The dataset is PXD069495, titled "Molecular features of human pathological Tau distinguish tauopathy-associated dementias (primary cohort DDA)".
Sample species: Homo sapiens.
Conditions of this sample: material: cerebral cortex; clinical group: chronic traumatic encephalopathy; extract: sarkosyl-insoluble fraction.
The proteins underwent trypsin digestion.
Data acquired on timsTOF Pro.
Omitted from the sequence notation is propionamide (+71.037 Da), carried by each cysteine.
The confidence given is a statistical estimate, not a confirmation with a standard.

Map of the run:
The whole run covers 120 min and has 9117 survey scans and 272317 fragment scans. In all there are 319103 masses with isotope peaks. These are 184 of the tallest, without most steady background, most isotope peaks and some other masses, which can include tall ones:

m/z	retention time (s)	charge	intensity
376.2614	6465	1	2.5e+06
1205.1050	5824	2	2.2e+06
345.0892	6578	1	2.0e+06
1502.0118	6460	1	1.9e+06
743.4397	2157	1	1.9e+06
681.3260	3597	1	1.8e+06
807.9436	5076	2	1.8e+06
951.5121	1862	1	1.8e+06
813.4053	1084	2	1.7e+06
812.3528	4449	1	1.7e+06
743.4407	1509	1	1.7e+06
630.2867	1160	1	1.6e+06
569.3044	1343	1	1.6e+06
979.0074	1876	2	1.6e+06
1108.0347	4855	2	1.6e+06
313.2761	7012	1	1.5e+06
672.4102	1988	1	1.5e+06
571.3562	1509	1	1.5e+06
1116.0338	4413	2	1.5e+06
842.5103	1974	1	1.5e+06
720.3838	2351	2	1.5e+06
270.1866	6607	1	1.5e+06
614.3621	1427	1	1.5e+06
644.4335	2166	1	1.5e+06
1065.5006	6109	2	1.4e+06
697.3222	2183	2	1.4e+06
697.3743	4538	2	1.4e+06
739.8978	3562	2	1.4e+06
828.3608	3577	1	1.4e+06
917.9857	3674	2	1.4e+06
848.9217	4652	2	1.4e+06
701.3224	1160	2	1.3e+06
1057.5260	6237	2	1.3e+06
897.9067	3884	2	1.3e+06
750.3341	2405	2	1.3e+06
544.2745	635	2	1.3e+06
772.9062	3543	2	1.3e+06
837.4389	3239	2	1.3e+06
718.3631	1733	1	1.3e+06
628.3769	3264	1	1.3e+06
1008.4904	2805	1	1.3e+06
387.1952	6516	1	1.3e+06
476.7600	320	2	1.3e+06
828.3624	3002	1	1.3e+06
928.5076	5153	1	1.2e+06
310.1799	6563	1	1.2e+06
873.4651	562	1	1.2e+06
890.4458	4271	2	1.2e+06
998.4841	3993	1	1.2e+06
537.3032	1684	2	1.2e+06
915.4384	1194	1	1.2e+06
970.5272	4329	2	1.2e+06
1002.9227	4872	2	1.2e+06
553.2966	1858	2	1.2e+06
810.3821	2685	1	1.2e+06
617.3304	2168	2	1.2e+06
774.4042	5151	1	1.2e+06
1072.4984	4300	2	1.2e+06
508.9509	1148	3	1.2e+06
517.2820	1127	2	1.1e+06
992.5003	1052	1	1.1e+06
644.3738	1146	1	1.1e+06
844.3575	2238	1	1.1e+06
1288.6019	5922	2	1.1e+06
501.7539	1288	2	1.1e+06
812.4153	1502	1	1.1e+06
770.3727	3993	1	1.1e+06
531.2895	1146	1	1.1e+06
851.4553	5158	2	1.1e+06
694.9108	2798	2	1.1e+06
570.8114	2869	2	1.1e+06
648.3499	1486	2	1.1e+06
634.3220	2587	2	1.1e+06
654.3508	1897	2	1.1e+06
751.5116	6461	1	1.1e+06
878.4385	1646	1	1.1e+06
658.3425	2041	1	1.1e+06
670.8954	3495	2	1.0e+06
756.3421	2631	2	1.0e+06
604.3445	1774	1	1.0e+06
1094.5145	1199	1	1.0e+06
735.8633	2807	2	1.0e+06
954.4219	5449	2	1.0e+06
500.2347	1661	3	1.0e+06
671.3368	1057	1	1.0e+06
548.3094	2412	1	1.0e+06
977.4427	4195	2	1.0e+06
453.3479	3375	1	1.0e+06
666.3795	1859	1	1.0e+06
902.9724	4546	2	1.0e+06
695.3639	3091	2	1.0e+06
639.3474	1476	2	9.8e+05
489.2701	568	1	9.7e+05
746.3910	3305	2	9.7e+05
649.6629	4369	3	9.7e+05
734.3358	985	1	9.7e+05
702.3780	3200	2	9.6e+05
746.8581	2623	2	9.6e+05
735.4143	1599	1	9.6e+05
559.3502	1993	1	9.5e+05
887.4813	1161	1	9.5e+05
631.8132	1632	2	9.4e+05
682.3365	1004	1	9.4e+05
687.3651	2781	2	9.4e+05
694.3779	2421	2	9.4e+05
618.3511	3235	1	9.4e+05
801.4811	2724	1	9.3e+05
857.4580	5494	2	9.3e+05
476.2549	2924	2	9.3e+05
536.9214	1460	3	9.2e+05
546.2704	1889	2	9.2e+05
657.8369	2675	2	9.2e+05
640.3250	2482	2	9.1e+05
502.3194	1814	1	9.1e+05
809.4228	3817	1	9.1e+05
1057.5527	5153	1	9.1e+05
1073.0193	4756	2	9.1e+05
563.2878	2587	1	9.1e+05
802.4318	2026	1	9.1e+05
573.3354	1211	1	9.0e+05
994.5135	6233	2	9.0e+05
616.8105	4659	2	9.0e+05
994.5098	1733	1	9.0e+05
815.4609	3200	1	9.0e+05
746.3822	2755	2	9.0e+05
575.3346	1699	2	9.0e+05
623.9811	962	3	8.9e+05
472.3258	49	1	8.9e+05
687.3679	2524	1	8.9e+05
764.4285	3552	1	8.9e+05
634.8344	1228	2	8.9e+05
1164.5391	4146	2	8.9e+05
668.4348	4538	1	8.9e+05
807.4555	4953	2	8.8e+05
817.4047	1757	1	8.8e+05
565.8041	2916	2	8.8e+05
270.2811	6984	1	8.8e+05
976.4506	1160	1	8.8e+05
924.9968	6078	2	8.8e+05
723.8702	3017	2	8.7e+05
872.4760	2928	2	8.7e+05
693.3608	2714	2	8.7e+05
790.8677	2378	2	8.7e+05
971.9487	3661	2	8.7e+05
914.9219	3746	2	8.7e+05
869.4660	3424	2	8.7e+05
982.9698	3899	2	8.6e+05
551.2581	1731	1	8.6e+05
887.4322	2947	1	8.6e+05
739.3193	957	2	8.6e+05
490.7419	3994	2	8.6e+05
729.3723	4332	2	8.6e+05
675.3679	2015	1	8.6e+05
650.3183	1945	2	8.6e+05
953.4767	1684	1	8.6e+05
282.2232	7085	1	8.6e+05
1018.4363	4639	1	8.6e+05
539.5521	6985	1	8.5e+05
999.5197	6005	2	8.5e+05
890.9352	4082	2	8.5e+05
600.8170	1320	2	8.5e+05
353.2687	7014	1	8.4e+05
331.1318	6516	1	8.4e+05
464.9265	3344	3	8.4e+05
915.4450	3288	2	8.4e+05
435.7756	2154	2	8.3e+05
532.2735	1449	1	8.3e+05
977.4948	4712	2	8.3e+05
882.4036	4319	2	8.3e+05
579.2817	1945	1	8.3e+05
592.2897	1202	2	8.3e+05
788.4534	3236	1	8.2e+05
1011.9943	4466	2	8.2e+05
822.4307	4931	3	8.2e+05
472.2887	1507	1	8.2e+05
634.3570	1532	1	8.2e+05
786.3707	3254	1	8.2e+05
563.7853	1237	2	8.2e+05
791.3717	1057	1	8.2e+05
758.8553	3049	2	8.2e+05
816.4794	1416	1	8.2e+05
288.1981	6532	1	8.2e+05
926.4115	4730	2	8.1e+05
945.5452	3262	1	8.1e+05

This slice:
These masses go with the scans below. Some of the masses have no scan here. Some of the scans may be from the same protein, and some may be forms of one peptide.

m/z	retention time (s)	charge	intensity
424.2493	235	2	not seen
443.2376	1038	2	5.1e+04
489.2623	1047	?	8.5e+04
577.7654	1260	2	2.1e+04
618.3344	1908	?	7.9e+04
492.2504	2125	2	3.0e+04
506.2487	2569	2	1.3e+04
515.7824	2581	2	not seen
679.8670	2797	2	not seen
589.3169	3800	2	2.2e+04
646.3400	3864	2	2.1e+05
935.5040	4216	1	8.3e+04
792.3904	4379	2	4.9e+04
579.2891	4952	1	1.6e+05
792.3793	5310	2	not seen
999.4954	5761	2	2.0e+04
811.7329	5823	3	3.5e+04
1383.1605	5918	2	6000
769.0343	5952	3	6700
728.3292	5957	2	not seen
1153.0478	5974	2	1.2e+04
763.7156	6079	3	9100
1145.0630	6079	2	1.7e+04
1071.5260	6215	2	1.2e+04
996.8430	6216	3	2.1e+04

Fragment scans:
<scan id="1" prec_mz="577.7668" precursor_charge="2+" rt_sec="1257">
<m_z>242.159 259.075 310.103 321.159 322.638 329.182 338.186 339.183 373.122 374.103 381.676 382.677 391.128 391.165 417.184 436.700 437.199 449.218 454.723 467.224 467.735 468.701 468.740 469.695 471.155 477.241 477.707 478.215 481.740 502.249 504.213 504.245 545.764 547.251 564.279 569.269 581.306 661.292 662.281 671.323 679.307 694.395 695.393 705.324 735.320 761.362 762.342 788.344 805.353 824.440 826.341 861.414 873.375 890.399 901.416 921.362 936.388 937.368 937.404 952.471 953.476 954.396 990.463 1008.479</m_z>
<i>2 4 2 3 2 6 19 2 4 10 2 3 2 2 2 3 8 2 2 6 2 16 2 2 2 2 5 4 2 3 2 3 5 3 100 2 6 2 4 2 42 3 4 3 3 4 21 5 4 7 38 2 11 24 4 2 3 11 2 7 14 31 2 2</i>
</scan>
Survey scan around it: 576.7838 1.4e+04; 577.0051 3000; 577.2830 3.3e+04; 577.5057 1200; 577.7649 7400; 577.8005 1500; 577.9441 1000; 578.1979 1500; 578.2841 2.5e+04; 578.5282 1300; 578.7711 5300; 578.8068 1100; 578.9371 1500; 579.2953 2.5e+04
Matched peaks: 321.159 (y2-NH3), 329.182 (b3), 338.186 (y2), 391.128 (QM(ox)D internal), 449.218 (y3-H2O), 467.224 (y3), 468.701 (y7-H2O²⁺), 477.707 (y7²⁺), 504.213 (LQM(ox)D internal), 545.764 (prec-CH4SO²⁺), 547.251 (y4-NH3), 564.279 (y4), 661.292 (y5-H2O), 662.281 (y5-NH3), 679.307 (y5), 762.342 (y6-CH4SO), 826.341 (y6), 890.399 (y7-CH4SO), 936.388 (y7-H2O), 937.368 (y7-NH3), 954.396 (y7)
Sequences that fit: {"SLQM(ox)DPEYR": "secure"}

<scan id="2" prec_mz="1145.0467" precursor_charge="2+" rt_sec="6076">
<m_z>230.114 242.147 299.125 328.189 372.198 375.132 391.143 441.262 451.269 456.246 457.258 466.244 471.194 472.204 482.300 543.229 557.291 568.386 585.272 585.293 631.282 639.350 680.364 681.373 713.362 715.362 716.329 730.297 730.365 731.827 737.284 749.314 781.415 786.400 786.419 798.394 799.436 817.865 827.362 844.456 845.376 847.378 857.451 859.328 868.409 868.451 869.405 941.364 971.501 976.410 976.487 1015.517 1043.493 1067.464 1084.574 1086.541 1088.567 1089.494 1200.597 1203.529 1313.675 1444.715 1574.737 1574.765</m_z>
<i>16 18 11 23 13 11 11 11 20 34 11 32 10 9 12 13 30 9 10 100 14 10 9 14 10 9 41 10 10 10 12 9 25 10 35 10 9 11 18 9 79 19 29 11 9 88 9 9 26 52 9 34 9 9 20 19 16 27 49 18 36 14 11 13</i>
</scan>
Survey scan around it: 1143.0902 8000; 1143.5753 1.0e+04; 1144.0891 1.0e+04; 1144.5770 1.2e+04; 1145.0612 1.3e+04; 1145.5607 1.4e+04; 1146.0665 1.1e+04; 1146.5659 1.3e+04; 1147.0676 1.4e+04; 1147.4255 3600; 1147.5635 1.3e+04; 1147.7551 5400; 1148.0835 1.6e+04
Matched peaks: 230.114 (y2), 242.147 (LQ internal), 328.189 (b3), 451.269 (TIHV internal), 456.246 (b4), 466.244 (y4), 557.291 (a5), 585.293 (b5), 680.364 (y6), 716.329 (b6), 781.415 (y7), 827.362 (b7-H2O), 845.376 (b7), 868.451 (y8), 976.410 (b8), 1015.517 (y9), 1086.541 (y10), 1089.494 (b9), 1200.597 (y11), 1203.529 (b10), 1313.675 (y12), 1444.715 (y13)
Sequences that fit: {"DVLQEMEMLNAFSTTIHVPN": "secure"}

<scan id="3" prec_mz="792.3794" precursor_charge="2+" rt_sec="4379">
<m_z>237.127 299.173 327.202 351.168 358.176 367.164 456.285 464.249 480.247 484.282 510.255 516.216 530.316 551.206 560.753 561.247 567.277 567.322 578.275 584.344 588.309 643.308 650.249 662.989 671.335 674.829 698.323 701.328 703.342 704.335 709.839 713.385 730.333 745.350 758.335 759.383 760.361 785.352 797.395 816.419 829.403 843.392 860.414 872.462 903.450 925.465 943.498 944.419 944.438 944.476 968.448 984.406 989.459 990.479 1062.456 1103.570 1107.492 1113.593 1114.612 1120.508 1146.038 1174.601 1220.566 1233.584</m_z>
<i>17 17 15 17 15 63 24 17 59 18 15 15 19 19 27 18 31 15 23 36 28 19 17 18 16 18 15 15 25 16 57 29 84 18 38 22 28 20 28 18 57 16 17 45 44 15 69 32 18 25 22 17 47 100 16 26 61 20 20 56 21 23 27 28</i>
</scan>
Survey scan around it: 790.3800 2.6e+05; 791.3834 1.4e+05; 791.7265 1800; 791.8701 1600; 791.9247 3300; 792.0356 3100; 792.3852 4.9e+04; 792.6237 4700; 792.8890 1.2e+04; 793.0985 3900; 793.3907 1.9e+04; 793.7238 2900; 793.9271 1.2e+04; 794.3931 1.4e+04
Matched peaks: 237.127 (y2), 299.173 (LNA internal), 351.168 (y3), 456.285 (b4), 464.249 (y4), 560.753 (b9²⁺), 567.322 (b5-NH3), 578.275 (y5-NH3), 584.344 (b5), 701.328 (b12-NH3²⁺), 709.839 (b12²⁺), 713.385 (b6), 843.392 (b7-NH3), 860.414 (b7), 925.465 (b8-CH4SO), 989.459 (b8), 1120.508 (b9), 1233.584 (b10)
Sequences that fit: {"KDVLQEM(ox)EMLNAF": "secure"}

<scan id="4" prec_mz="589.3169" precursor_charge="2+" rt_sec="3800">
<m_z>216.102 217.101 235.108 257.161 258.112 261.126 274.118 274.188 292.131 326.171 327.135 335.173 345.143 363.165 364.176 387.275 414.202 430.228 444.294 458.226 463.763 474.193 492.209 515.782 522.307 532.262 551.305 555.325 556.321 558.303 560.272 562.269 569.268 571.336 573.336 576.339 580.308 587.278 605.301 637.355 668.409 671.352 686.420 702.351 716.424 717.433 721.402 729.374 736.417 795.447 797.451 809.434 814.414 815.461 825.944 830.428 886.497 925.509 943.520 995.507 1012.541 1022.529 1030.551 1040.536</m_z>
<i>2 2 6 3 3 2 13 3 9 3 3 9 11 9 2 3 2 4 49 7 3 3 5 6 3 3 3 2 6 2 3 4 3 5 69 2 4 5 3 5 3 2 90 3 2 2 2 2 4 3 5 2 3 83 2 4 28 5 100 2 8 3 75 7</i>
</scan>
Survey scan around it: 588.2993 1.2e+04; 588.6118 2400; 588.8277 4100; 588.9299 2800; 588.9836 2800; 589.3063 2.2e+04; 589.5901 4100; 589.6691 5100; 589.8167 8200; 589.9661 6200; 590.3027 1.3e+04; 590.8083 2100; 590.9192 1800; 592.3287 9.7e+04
Matched peaks: 217.101 (b2-H2O), 235.108 (b2), 257.161 (y2-NH3), 274.118 (b3-H2O), 274.188 (y2), 292.131 (b3), 335.173 (a4), 345.143 (SGAE internal), 363.165 (b4), 387.275 (y3), 444.294 (y4), 474.193 (b5-H2O), 492.209 (b5), 515.782 (y10²⁺), 555.325 (y5-H2O), 573.336 (y5), 580.308 (prec-H2O²⁺), 587.278 (b6-H2O), 605.301 (b6), 668.409 (y6-H2O), 686.420 (y6), 797.451 (y7-H2O), 815.461 (y7), 886.497 (y8), 925.509 (y9-H2O), 943.520 (y9), 1012.541 (y10-H2O), 1030.551 (y10)
Sequences that fit: {"FSGAELEGLVR": "secure"}

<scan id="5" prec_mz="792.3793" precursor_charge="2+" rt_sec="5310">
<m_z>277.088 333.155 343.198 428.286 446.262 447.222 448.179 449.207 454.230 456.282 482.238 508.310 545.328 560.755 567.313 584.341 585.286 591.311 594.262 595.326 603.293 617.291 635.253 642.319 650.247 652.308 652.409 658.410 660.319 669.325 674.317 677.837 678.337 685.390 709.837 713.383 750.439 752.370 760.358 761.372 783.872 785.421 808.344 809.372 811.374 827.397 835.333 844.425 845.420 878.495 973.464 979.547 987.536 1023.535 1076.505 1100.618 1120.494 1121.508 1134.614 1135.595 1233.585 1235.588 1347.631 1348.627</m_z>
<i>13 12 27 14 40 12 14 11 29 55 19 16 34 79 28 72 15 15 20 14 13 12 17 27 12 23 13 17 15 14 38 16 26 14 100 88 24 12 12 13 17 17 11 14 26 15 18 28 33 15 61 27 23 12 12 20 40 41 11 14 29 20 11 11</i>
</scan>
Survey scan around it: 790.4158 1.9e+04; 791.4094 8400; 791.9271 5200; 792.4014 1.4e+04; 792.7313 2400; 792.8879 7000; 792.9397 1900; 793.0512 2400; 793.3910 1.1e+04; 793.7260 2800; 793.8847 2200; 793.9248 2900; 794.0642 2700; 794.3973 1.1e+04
Same precursor as scan 3, but 16 min later. A modification may sit on another residue here, which would move the fragments between the two sites. Shared peaks include scan 3's b4, b5, b6, b9, b9²⁺, b10 and b12²⁺.
Matched peaks: 333.155 (y3-H2O), 343.198 (b3), 428.286 (a4), 447.222 (y4-NH3), 456.282 (b4), 560.755 (b9²⁺), 567.313 (b5-NH3), 584.341 (b5), 594.262 (y5-NH3), 617.291 (b10²⁺), 674.317 (b11²⁺), 685.390 (a6), 709.837 (b12²⁺), 713.383 (b6), 827.397 (b7-NH3), 844.425 (b7), 973.464 (b8), 1120.494 (b9), 1233.585 (b10), 1347.631 (b11), 1348.627 (b11 M+1)
Sequences that fit: {"KDVLQEMEM(ox)LNAF": "secure"}

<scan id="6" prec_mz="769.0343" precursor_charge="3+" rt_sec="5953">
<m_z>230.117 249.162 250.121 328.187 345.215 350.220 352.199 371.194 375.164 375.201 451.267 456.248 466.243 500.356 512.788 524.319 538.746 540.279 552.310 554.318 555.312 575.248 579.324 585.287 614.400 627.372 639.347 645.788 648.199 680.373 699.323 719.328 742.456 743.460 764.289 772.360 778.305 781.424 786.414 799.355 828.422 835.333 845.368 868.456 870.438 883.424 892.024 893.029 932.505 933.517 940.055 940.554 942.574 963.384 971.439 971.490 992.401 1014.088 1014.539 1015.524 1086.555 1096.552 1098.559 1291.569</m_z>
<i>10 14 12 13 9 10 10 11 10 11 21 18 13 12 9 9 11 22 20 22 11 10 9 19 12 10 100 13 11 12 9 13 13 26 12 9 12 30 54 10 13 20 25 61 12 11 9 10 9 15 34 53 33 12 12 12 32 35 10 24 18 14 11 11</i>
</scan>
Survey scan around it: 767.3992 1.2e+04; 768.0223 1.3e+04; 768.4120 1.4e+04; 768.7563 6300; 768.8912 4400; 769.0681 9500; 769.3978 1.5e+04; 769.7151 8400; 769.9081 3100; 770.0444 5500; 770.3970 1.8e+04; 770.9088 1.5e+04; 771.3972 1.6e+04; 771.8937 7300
Against scan 2, this peptide measures about 16.00 Da heavier. Recurring here: that scan's b7, y2, y4, y6, y7, y8, y9 and y10. Shifted by that mass: scan 2's b8 to 992.401.
Matched peaks: 230.117 (y2), 328.187 (b3), 350.220 (IHV internal), 352.199 (TIH internal), 371.194 (LQE internal), 451.267 (TIHV internal), 456.248 (b4), 466.243 (y4), 579.324 (y5), 585.287 (b5), 680.373 (y6), 781.424 (y7), 845.368 (b7), 868.456 (y8), 992.401 (b8), 1015.524 (y9), 1086.555 (y10)
Sequences that fit: {"DVLQEMEM(ox)LNAFSTTIHVPN": "probable"}

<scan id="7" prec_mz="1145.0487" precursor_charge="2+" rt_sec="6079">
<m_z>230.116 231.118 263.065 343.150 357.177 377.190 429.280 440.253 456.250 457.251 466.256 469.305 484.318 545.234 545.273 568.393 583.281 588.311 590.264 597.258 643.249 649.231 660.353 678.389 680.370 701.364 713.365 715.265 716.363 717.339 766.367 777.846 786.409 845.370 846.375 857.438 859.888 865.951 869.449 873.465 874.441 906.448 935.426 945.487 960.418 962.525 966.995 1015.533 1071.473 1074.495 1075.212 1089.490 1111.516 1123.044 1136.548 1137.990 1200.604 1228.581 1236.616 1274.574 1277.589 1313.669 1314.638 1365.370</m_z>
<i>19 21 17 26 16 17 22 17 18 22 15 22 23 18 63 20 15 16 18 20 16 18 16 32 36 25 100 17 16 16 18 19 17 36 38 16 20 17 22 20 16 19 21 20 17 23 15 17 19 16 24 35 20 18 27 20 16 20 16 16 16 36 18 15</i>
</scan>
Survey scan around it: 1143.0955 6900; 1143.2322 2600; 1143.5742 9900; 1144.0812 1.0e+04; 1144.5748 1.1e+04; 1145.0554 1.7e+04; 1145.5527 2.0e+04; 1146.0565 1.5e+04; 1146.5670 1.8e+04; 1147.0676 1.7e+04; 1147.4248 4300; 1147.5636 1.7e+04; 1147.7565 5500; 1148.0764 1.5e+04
Matched peaks: 230.116 (y2), 456.250 (b4), 680.370 (y6), 845.370 (b7), 846.375 (b7 M+1), 1015.533 (y9), 1071.473 (b9-H2O), 1089.490 (b9), 1136.548 (prec-NH3²⁺), 1200.604 (y11), 1274.574 (b11), 1313.669 (y12)
Sequences that fit: {"DVLQEMEMLNAFSTTIHVPN": "uncertain"}

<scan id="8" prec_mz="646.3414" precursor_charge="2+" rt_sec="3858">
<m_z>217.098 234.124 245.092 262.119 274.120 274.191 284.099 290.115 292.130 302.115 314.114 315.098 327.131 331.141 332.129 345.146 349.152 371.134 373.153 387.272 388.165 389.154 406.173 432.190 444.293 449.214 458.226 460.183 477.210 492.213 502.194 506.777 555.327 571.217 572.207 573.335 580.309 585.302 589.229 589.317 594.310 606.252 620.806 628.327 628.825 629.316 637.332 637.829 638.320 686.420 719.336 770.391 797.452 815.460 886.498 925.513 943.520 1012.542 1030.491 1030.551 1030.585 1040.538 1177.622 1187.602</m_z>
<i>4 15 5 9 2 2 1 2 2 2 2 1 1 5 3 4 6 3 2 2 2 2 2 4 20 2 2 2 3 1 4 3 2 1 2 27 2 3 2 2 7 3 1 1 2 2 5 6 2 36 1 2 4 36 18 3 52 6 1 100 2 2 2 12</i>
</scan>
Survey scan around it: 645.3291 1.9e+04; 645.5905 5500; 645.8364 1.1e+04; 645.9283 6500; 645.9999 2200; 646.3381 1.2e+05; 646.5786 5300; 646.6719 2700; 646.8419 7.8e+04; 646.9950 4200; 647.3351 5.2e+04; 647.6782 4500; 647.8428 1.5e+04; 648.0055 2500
Compared with scan 4, the neutral mass is about 114.05 Da heavier. Shared peaks include scan 4's y3, y4, y5, y6, y7, y8, y9 and y10. Moved by the same mass: scan 4's b2 to 349.152 (b3 here), b3 to 406.173 (b4 here), b4 to 477.210 (b5 here), b5 to 606.252 (b6 here), b6 to 719.336 (b7 here).
Matched peaks: 234.124 (a2), 245.092 (b2-NH3), 262.119 (b2), 274.120 (FSG-H2O internal), 274.191 (y2), 292.130 (FSG internal), 331.141 (b3-H2O), 349.152 (b3), 387.272 (y3), 388.165 (b4-H2O), 406.173 (b4), 444.293 (y4), 449.214 (a5), 460.183 (b5-NH3), 477.210 (b5), 506.777 (y10-H2O²⁺), 555.327 (y5-H2O), 573.335 (y5), 580.309 (y11-H2O²⁺), 589.229 (b6-NH3), 589.317 (y11²⁺), 606.252 (b6), 637.332 (prec-H2O²⁺), 637.829 (prec-NH3²⁺), 686.420 (y6), 719.336 (b7), 797.452 (y7-H2O), 815.460 (y7), 886.498 (y8), 925.513 (y9-H2O), 943.520 (y9), 1012.542 (y10-H2O), 1030.551 (y10), 1177.622 (y11)
Sequences that fit: {"NFSGAELEGLVR": "secure"}

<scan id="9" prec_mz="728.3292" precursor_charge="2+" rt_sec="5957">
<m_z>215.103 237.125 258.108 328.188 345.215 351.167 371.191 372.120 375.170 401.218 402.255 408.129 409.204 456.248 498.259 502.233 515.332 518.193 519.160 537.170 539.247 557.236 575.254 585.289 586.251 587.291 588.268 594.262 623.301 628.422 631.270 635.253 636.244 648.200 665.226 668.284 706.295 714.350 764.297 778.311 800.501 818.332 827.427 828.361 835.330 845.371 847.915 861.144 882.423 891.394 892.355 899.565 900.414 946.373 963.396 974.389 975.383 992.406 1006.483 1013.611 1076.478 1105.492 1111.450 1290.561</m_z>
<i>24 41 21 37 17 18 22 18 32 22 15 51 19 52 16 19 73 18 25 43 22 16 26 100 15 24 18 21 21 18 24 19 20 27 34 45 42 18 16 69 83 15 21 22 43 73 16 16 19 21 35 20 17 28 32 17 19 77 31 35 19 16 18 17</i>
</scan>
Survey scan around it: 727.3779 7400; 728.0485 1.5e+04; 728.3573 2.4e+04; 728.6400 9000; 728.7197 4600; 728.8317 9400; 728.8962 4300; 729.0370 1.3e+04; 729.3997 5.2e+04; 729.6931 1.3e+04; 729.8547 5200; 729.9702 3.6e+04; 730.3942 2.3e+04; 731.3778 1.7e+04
Compared with scan 5, the neutral mass is about 128.10 Da lighter. Moved by the same mass: scan 5's b3 to 215.103 (b2 here), b4 to 328.188 (b3 here), b5 to 456.248 (b4 here), b6 to 585.289 (b5 here), b8 to 845.371 (b7 here).
Matched peaks: 215.103 (b2), 237.125 (y2), 328.188 (b3), 351.167 (y3), 371.191 (LQE internal), 375.170 (M(ox)LN internal), 408.129 (MEM(ox) internal), 456.248 (b4), 502.233 (LQEM internal), 518.193 (QEME internal), 537.170 (EMEM(ox) internal), 585.289 (b5), 594.262 (y5-NH3), 845.371 (b7), 974.389 (b8-H2O), 975.383 (b8-NH3), 992.406 (b8), 1105.492 (b9), 1111.450 (y9-NH3), 1290.561 (b11)
Sequences that fit: {"DVLQEMEM(ox)LNAF": "secure"}

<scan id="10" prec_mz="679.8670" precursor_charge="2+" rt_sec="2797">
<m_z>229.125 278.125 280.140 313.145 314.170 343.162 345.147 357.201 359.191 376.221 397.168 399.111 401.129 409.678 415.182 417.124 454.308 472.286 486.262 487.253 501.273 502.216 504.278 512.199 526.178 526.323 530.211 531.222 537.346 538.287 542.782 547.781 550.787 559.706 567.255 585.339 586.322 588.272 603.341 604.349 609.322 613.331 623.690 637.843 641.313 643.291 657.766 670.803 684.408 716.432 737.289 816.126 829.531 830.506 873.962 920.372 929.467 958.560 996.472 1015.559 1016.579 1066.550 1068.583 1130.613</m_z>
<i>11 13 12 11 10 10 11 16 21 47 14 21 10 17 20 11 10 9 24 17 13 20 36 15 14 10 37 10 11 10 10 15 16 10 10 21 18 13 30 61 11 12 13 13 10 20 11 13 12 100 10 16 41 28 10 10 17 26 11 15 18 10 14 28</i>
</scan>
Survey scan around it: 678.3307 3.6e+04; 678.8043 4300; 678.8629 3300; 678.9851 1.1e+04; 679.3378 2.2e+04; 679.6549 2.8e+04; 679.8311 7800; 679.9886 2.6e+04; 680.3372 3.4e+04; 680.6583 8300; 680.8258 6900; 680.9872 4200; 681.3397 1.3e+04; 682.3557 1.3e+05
Matched peaks: 359.191 (y3-NH3), 376.221 (y3), 415.182 (DGEL internal), 417.124 (DDGE internal), 486.262 (y4-H2O), 487.253 (y4-NH3), 502.216 (a5), 504.278 (y4), 512.199 (b5-H2O), 530.211 (b5), 585.339 (y5-H2O), 586.322 (y5-NH3), 603.341 (y5), 643.291 (b6), 716.432 (y6), 829.531 (y7), 958.560 (y8), 1130.613 (y10)
Sequences that fit: {"LDDGELLVQQTK": "secure"}

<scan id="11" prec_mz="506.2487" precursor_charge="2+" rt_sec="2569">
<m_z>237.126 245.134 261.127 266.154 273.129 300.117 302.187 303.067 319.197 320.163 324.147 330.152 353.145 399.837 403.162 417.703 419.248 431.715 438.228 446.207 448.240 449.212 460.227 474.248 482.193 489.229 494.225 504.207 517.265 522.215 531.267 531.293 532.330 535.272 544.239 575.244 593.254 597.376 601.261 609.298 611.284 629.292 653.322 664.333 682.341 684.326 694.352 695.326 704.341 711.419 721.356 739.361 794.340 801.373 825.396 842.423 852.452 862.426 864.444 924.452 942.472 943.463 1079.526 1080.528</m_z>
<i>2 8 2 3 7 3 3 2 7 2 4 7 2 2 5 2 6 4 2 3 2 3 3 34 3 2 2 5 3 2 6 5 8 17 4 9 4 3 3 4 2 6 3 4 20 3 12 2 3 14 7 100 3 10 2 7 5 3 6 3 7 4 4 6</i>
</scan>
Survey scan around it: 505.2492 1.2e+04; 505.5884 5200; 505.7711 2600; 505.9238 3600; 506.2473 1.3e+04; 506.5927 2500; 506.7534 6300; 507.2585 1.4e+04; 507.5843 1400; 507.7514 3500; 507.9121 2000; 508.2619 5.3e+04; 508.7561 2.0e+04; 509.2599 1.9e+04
Matched peaks: 245.134 (a2), 273.129 (b2), 319.197 (y3), 330.152 (b3), 448.240 (y4), 517.265 (y5-H2O), 535.272 (y5), 664.333 (y6-H2O), 682.341 (y6), 721.356 (y7-H2O), 739.361 (y7), 794.340 (b7), 852.452 (y8)
Sequences that fit: {"(fo)-MIGFSETAK": "probable"}

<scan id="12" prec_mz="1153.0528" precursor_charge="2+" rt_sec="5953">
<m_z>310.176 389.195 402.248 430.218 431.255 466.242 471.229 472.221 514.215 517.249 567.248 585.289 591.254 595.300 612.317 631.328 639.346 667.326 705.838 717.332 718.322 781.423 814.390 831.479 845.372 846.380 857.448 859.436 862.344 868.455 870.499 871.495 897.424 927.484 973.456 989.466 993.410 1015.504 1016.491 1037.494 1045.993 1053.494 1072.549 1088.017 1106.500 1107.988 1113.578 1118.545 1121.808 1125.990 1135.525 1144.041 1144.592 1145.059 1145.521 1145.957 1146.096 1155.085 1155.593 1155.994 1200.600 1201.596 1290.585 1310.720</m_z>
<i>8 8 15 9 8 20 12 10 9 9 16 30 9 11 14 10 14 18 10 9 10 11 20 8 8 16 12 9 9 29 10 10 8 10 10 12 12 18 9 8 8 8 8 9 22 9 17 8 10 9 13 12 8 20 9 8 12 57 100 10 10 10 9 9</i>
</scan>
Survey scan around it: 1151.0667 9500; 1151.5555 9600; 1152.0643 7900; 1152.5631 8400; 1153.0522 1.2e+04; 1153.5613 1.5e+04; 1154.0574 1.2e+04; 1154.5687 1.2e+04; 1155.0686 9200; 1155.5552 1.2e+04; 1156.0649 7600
The same neutral mass as scan 6, at another charge and at about the same time. The peaks in common include that scan's b5, b7, y4, y7 and y8.
Matched peaks: 310.176 (b3-H2O), 466.242 (y4), 585.289 (b5), 781.423 (y7), 845.372 (b7), 868.455 (y8), 989.466 (y17²⁺), 1037.494 (y18-NH3²⁺), 1045.993 (y18²⁺), 1144.041 (prec-H2O²⁺), 1200.600 (y11), 1201.596 (y11 M+1), 1290.585 (b11)
Sequences that fit: {"DVLQEMEM(ox)LNAFSTTIHVPN": "probable"}

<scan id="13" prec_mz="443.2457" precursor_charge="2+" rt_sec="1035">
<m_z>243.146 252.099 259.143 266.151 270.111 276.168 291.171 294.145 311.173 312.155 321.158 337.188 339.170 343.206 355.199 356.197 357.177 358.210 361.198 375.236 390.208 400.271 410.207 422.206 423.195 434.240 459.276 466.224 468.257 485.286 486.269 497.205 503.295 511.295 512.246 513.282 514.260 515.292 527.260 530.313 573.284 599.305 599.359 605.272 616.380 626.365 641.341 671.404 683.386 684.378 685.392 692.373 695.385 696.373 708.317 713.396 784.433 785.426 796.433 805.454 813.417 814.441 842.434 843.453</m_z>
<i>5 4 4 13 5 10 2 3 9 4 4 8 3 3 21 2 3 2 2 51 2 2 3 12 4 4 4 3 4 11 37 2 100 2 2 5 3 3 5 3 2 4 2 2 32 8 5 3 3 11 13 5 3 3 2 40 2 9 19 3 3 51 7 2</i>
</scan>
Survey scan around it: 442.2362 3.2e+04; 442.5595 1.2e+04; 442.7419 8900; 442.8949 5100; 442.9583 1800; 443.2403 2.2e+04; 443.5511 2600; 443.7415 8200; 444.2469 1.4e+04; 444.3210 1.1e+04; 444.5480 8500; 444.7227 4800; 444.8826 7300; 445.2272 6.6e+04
Matched peaks: 243.146 (y4-H2O²⁺), 252.099 (b3-H2O), 259.143 (y2-NH3), 270.111 (b3), 276.168 (y2), 294.145 (ES(-h2o)L-H2O internal), 311.173 (S(-h2o)LQ internal), 312.155 (ES(-h2o)L internal), 343.206 (y6²⁺), 358.210 (y3-NH3), 375.236 (y3), 434.240 (prec-H2O²⁺), 485.286 (y4-H2O), 486.269 (y4-NH3), 503.295 (y4), 599.359 (y5-NH3), 616.380 (y5), 685.392 (y6), 796.433 (y7-H2O), 814.441 (y7)
Sequences that fit: {"AES(-h2o)LQVTR": "probable"}

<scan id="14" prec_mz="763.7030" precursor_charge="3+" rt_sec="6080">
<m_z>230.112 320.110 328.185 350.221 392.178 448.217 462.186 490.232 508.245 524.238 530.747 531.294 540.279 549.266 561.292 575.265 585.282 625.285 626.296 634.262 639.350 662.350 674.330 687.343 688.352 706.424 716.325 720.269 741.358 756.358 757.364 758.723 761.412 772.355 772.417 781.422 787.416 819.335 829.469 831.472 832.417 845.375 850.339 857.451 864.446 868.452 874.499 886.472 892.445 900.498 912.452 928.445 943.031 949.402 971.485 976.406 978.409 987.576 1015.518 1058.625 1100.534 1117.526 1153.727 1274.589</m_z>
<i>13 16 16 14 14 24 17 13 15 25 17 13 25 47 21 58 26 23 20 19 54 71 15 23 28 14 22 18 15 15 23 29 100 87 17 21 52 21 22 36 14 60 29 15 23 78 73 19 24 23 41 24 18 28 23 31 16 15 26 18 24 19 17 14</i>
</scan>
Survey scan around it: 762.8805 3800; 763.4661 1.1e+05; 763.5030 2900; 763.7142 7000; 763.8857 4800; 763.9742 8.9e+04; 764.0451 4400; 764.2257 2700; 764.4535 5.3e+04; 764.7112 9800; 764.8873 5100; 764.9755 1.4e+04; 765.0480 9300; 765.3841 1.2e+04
Same neutral mass as scan 2, in a different charge state and at about the same time. Shared peaks include that scan's b5, b6, b7, b8, y2, y7, y8 and y9.
Matched peaks: 230.112 (y2), 328.185 (b3), 585.282 (b5), 662.350 (y6-H2O), 716.325 (b6), 781.422 (y7), 845.375 (b7), 868.452 (y8), 976.406 (b8), 1015.518 (y9), 1274.589 (b11)
Sequences that fit: {"DVLQEMEMLNAFSTTIHVPN": "probable"}

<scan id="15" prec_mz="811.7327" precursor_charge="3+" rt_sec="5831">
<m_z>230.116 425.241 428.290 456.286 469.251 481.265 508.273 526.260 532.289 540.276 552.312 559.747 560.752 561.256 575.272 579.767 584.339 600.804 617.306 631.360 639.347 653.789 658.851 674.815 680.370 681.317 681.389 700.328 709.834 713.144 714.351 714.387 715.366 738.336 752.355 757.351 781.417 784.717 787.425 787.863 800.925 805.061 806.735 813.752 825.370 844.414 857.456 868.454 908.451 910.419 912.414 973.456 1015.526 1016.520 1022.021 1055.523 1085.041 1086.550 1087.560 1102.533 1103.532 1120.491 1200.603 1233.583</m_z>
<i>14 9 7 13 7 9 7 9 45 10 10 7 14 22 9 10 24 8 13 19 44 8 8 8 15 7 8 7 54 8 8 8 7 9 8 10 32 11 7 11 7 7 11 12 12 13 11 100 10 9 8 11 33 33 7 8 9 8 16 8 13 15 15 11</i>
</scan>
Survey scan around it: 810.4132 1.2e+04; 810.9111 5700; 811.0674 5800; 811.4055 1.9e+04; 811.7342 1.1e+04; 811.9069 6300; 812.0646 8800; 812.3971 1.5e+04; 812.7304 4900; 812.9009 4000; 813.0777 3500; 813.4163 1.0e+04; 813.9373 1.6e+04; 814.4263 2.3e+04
Relative to scan 12, the neutral mass is about 128.09 Da heavier. The peaks in common include scan 12's y7, y8 and y11. Shifted by that mass: that scan's b7 to 973.456 (b8 here).
Matched peaks: 230.116 (y2), 456.286 (b4), 508.273 (y9²⁺), 560.752 (b9²⁺), 584.339 (b5), 600.804 (y11²⁺), 617.306 (b10²⁺), 680.370 (y6), 709.834 (b12²⁺), 781.417 (y7), 844.414 (b7), 868.454 (y8), 973.456 (b8), 1015.526 (y9), 1016.520 (y9 M+1), 1086.550 (y10), 1102.533 (b19²⁺), 1120.491 (b9), 1200.603 (y11), 1233.583 (b10)
Sequences that fit: {"KDVLQEMEM(ox)LNAFSTTIHVPN": "secure"}

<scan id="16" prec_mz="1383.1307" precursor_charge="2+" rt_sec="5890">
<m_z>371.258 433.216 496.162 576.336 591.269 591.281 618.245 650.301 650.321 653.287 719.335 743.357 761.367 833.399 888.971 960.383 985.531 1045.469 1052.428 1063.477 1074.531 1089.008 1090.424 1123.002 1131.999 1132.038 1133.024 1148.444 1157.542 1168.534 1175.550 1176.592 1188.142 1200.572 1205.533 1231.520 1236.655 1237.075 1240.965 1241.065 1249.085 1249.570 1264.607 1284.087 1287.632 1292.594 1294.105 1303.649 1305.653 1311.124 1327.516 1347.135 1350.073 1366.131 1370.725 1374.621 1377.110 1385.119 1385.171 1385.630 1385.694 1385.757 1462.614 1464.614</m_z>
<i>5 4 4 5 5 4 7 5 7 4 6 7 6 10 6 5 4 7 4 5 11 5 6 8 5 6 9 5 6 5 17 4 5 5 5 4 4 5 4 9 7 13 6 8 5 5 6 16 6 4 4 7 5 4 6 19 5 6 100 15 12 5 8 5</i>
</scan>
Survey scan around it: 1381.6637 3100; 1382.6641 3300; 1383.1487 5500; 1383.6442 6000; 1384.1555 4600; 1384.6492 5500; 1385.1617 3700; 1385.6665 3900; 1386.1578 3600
Matched peaks: 433.216 (b4), 591.281 (b6), 618.245 (y5), 833.399 (b8), 1074.531 (b20²⁺), 1090.424 (y9), 1123.002 (b21-H2O²⁺), 1132.038 (b21²⁺), 1157.542 (b11-H2O), 1175.550 (b11), 1249.085 (b23²⁺), 1284.087 (b24-NH3²⁺), 1292.594 (b24²⁺), 1303.649 (b12), 1374.621 (prec-NH3²⁺), 1462.614 (y13)
Sequences that fit: {"GDFLASLENDIKPAFGTNQEDYASY": "favoured"}

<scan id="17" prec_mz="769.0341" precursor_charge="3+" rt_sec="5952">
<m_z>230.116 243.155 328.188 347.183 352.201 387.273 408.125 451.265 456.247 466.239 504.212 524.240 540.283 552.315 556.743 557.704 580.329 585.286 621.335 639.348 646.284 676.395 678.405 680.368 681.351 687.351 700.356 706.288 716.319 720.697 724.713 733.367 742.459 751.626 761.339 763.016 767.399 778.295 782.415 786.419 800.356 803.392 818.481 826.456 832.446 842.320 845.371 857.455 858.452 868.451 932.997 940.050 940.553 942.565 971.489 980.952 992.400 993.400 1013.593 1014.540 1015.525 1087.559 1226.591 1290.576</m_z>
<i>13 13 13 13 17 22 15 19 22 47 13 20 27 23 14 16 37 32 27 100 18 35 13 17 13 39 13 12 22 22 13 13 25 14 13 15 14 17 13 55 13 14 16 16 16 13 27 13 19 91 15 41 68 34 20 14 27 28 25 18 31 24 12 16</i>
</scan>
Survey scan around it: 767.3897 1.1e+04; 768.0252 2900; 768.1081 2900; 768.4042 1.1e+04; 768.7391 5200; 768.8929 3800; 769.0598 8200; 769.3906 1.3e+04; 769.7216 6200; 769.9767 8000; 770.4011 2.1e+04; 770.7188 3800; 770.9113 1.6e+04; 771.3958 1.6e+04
The same precursor as scan 6 and at about the same time. Shared peaks include scan 6's b5, b7, b8, y2, y4, y6, y8 and y9.
Matched peaks: 230.116 (y2), 328.188 (b3), 352.201 (TIH internal), 408.125 (MEM(ox) internal), 451.265 (TIHV internal), 456.247 (b4), 466.239 (y4), 504.212 (EM(ox)LN internal), 585.286 (b5), 680.368 (y6), 716.319 (b6), 763.016 (prec-H2O³⁺), 845.371 (b7), 868.451 (y8), 980.952 (y17-NH3²⁺), 992.400 (b8), 993.400 (b8 M+1), 1015.525 (y9), 1290.576 (b11)
Sequences that fit: {"DVLQEMEM(ox)LNAFSTTIHVPN": "secure"}

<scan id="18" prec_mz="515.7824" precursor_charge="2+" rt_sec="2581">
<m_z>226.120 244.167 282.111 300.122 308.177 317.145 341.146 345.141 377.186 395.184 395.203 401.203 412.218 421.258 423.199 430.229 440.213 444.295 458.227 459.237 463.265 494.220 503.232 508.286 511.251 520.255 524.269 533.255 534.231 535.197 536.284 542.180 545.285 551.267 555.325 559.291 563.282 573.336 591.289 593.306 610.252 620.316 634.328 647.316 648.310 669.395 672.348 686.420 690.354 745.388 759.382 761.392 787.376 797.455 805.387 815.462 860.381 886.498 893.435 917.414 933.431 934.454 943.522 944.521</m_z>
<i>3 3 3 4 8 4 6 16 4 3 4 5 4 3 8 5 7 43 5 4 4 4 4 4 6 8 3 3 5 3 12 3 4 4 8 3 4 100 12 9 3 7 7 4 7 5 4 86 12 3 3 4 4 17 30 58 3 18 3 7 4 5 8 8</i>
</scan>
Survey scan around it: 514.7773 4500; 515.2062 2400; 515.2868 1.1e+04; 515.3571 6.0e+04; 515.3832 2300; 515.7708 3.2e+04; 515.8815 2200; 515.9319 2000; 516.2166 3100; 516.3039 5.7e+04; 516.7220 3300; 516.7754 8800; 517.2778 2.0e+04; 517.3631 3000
Compared with scan 4, the neutral mass is about 147.07 Da lighter. Shared peaks include that scan's y4, y5, y6, y7, y8 and y9. Moved by the same mass: scan 4's b5 to 345.141 (b4 here), b6 to 458.227 (b5 here).
Matched peaks: 317.145 (a4), 345.141 (b4), 430.229 (a5), 440.213 (b5-H2O), 444.295 (y4), 458.227 (b5), 555.325 (y5-H2O), 573.336 (y5), 669.395 (y6-NH3), 686.420 (y6), 797.455 (y7-H2O), 815.462 (y7), 886.498 (y8), 943.522 (y9), 944.521 (y9 M+1)
Sequences that fit: {"SGAELEGLVR": "secure"}

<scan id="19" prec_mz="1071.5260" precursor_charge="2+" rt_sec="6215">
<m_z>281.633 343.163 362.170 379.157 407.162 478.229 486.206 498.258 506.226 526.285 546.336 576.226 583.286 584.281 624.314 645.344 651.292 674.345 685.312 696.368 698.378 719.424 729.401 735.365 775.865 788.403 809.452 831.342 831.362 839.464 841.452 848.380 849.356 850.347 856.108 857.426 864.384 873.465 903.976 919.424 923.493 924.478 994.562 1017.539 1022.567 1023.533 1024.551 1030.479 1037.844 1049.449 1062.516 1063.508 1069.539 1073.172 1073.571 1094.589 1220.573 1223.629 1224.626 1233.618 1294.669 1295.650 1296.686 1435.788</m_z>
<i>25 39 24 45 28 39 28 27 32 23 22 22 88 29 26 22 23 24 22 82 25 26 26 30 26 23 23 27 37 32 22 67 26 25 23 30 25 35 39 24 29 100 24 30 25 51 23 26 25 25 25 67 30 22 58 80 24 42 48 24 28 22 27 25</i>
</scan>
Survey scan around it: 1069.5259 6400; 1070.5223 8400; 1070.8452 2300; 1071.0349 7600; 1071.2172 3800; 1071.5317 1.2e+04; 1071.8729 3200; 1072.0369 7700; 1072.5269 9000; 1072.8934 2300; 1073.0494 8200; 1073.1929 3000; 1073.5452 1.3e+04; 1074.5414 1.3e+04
Matched peaks: 343.163 (DNL internal), 407.162 (b4), 478.229 (a5), 506.226 (b5), 583.286 (y5), 696.368 (y6), 809.452 (y7), 848.380 (b8), 919.424 (b9), 924.478 (y8), 1062.516 (prec-H2O²⁺), 1094.589 (y10), 1223.629 (y11), 1224.626 (y11 M+1), 1294.669 (y12)
Sequences that fit: {"ADGYVDNLAEAVDLLLQHAD": "secure"}

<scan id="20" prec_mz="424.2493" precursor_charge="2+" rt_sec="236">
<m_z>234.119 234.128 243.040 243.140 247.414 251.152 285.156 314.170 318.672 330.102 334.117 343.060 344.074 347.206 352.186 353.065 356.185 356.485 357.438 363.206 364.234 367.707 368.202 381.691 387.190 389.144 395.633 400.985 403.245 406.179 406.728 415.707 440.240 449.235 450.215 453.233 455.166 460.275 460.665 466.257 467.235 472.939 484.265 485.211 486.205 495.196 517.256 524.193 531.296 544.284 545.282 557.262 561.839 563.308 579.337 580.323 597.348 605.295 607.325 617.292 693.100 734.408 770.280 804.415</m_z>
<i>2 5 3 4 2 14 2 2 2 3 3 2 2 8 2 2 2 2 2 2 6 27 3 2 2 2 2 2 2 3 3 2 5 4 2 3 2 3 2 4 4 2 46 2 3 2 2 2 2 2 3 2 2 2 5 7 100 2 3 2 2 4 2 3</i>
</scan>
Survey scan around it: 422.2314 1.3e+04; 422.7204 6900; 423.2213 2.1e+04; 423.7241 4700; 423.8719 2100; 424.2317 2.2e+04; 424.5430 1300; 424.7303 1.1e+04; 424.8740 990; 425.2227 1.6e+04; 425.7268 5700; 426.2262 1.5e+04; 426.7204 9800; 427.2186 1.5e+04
Matched peaks: 234.119 (y4-NH3²⁺), 251.152 (b2), 347.206 (y3), 364.234 (b3), 367.707 (y6²⁺), 466.257 (y4-H2O), 467.235 (y4-NH3), 484.265 (y4), 579.337 (y5-H2O), 580.323 (y5-NH3), 597.348 (y5), 734.408 (y6)
Sequences that fit: {"LHIHTAR": "probable"}

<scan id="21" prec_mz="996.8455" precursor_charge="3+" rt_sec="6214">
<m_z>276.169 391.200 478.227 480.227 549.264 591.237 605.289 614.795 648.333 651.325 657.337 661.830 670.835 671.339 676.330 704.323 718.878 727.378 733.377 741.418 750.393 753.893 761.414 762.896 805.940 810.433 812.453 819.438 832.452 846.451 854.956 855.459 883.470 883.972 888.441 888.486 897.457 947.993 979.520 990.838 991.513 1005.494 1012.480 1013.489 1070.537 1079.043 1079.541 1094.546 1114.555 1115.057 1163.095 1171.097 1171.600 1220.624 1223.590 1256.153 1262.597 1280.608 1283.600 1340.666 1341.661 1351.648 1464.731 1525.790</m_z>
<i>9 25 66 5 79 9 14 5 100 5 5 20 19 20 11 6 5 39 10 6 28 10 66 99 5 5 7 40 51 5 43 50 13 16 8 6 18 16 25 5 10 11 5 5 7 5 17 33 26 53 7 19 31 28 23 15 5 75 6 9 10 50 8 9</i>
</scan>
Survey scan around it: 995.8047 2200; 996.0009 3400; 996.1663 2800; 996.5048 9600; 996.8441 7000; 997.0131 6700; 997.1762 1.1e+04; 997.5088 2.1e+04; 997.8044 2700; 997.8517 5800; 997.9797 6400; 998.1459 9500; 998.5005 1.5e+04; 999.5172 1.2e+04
Matched peaks: 676.330 (b12²⁺), 727.378 (b7), 753.893 (y14-H2O²⁺), 762.896 (y14²⁺), 810.433 (y15-H2O²⁺), 819.438 (y15²⁺), 897.457 (y16-H2O²⁺), 990.838 (prec-H2O³⁺), 1013.489 (b18²⁺), 1220.624 (b22-H2O²⁺), 1351.648 (b12), 1464.731 (b13)
Sequences that fit: {"LRGDLGDFFVGCIFTAELSTPFVSLGR": "uncertain"}

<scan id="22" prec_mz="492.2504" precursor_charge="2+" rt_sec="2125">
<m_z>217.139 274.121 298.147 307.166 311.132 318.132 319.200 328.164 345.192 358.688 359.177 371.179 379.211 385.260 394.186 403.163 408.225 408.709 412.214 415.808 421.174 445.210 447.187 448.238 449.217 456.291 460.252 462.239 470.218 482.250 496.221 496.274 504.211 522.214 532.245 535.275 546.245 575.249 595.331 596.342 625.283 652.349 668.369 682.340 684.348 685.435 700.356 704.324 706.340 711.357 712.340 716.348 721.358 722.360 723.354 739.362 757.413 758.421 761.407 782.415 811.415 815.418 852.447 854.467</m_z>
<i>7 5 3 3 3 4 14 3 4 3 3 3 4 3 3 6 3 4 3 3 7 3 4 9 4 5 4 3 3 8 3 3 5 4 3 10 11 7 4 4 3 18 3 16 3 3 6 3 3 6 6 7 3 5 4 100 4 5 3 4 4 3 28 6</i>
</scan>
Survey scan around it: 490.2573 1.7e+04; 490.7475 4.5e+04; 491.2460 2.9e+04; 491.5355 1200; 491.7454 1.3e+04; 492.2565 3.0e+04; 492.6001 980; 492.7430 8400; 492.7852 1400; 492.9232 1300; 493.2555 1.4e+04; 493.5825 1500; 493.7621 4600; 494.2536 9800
Compared with scan 11, this peptide measures about 28.00 Da lighter. The peaks in common include scan 11's y3, y4, y5, y6, y7 and y8.
Matched peaks: 217.139 (a2), 318.132 (SET internal), 319.200 (y3), 421.174 (GFSE internal), 448.238 (y4), 449.217 (b4), 535.275 (y5), 682.340 (y6), 721.358 (y7-H2O), 739.362 (y7), 852.447 (y8)
Sequences that fit: {"MIGFSETAK": "secure"}

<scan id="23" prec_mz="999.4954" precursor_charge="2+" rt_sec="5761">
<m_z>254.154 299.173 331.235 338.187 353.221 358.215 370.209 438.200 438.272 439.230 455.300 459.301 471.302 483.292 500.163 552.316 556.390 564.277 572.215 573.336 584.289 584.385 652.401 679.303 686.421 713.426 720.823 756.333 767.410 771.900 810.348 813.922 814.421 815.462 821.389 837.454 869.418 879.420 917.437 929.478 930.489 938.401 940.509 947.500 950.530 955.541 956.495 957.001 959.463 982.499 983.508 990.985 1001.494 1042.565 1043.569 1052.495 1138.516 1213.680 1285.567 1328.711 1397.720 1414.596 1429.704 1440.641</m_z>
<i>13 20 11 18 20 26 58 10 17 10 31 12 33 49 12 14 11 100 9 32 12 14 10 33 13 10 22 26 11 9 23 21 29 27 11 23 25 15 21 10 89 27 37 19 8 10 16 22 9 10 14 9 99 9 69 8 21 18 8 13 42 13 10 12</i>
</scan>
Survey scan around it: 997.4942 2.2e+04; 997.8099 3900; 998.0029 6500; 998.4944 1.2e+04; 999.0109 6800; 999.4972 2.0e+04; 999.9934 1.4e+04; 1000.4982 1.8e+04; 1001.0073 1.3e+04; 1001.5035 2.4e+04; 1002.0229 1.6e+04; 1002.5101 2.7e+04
Against scan 1, this peptide measures about 843.46 Da heavier. The peaks in common include that scan's y2, y4 and y5.
Matched peaks: 338.187 (y2), 358.215 (b3), 471.302 (b4), 556.390 (a5), 564.277 (y4), 584.385 (b5), 679.303 (y5), 713.426 (b6), 810.348 (y6), 929.478 (b8-H2O), 938.401 (y7), 947.500 (b8), 990.985 (prec-NH3²⁺), 1042.565 (b9-H2O), 1138.516 (y9), 1285.567 (y10), 1414.596 (y11)
Sequences that fit: {"LLMLIEM(ox)SLQMDPEYR": "secure"}

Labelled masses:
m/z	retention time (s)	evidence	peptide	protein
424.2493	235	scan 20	LHIHTAR	NSF
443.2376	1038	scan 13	AES(-h2o)LQVTR	NSF
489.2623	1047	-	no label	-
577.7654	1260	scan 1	SLQM(ox)DPEYR	NSF
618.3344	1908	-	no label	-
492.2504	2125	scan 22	MIGFSETAK	NSF
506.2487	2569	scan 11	(fo)-MIGFSETAK	NSF
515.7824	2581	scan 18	SGAELEGLVR	NSF
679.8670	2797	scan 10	LDDGELLVQQTK	NSF
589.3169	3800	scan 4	FSGAELEGLVR	NSF
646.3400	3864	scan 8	NFSGAELEGLVR	NSF
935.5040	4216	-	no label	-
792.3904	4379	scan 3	KDVLQEM(ox)EMLNAF	NSF
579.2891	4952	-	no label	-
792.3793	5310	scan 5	KDVLQEMEM(ox)LNAF	NSF
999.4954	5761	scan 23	LLMLIEM(ox)SLQMDPEYR	NSF
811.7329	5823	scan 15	KDVLQEMEM(ox)LNAFSTTIHVPN	NSF
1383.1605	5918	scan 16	GDFLASLENDIKPAFGTNQEDYASY (uncertain)	NSF, if the peptide is right
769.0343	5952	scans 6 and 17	DVLQEMEM(ox)LNAFSTTIHVPN	NSF
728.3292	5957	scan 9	DVLQEMEM(ox)LNAF	NSF
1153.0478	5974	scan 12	DVLQEMEM(ox)LNAFSTTIHVPN	NSF
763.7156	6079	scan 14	DVLQEMEMLNAFSTTIHVPN	NSF
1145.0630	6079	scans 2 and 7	DVLQEMEMLNAFSTTIHVPN	NSF
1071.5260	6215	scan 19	ADGYVDNLAEAVDLLLQHAD	LHPP
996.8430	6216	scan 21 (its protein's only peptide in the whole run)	LRGDLGDFFVGCIFTAELSTPFVSLGR (uncertain)	TLCD3A, if the peptide is right (rests on one peptide)

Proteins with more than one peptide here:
- Scans 1, 2, 3, 4, 5, 6, 8, 9, 10, 11, 12, 13, 14, 15, 17, 18, 20, 22 and 23: 13 peptides of Vesicle-fusing ATPase (NSF, P46459). These scans cover residues 407-413, 435-446, 470-477, 518-529, 573-581, 649-669 and 710-725 of its 744 residues. Scans 7 and 16 may belong here too.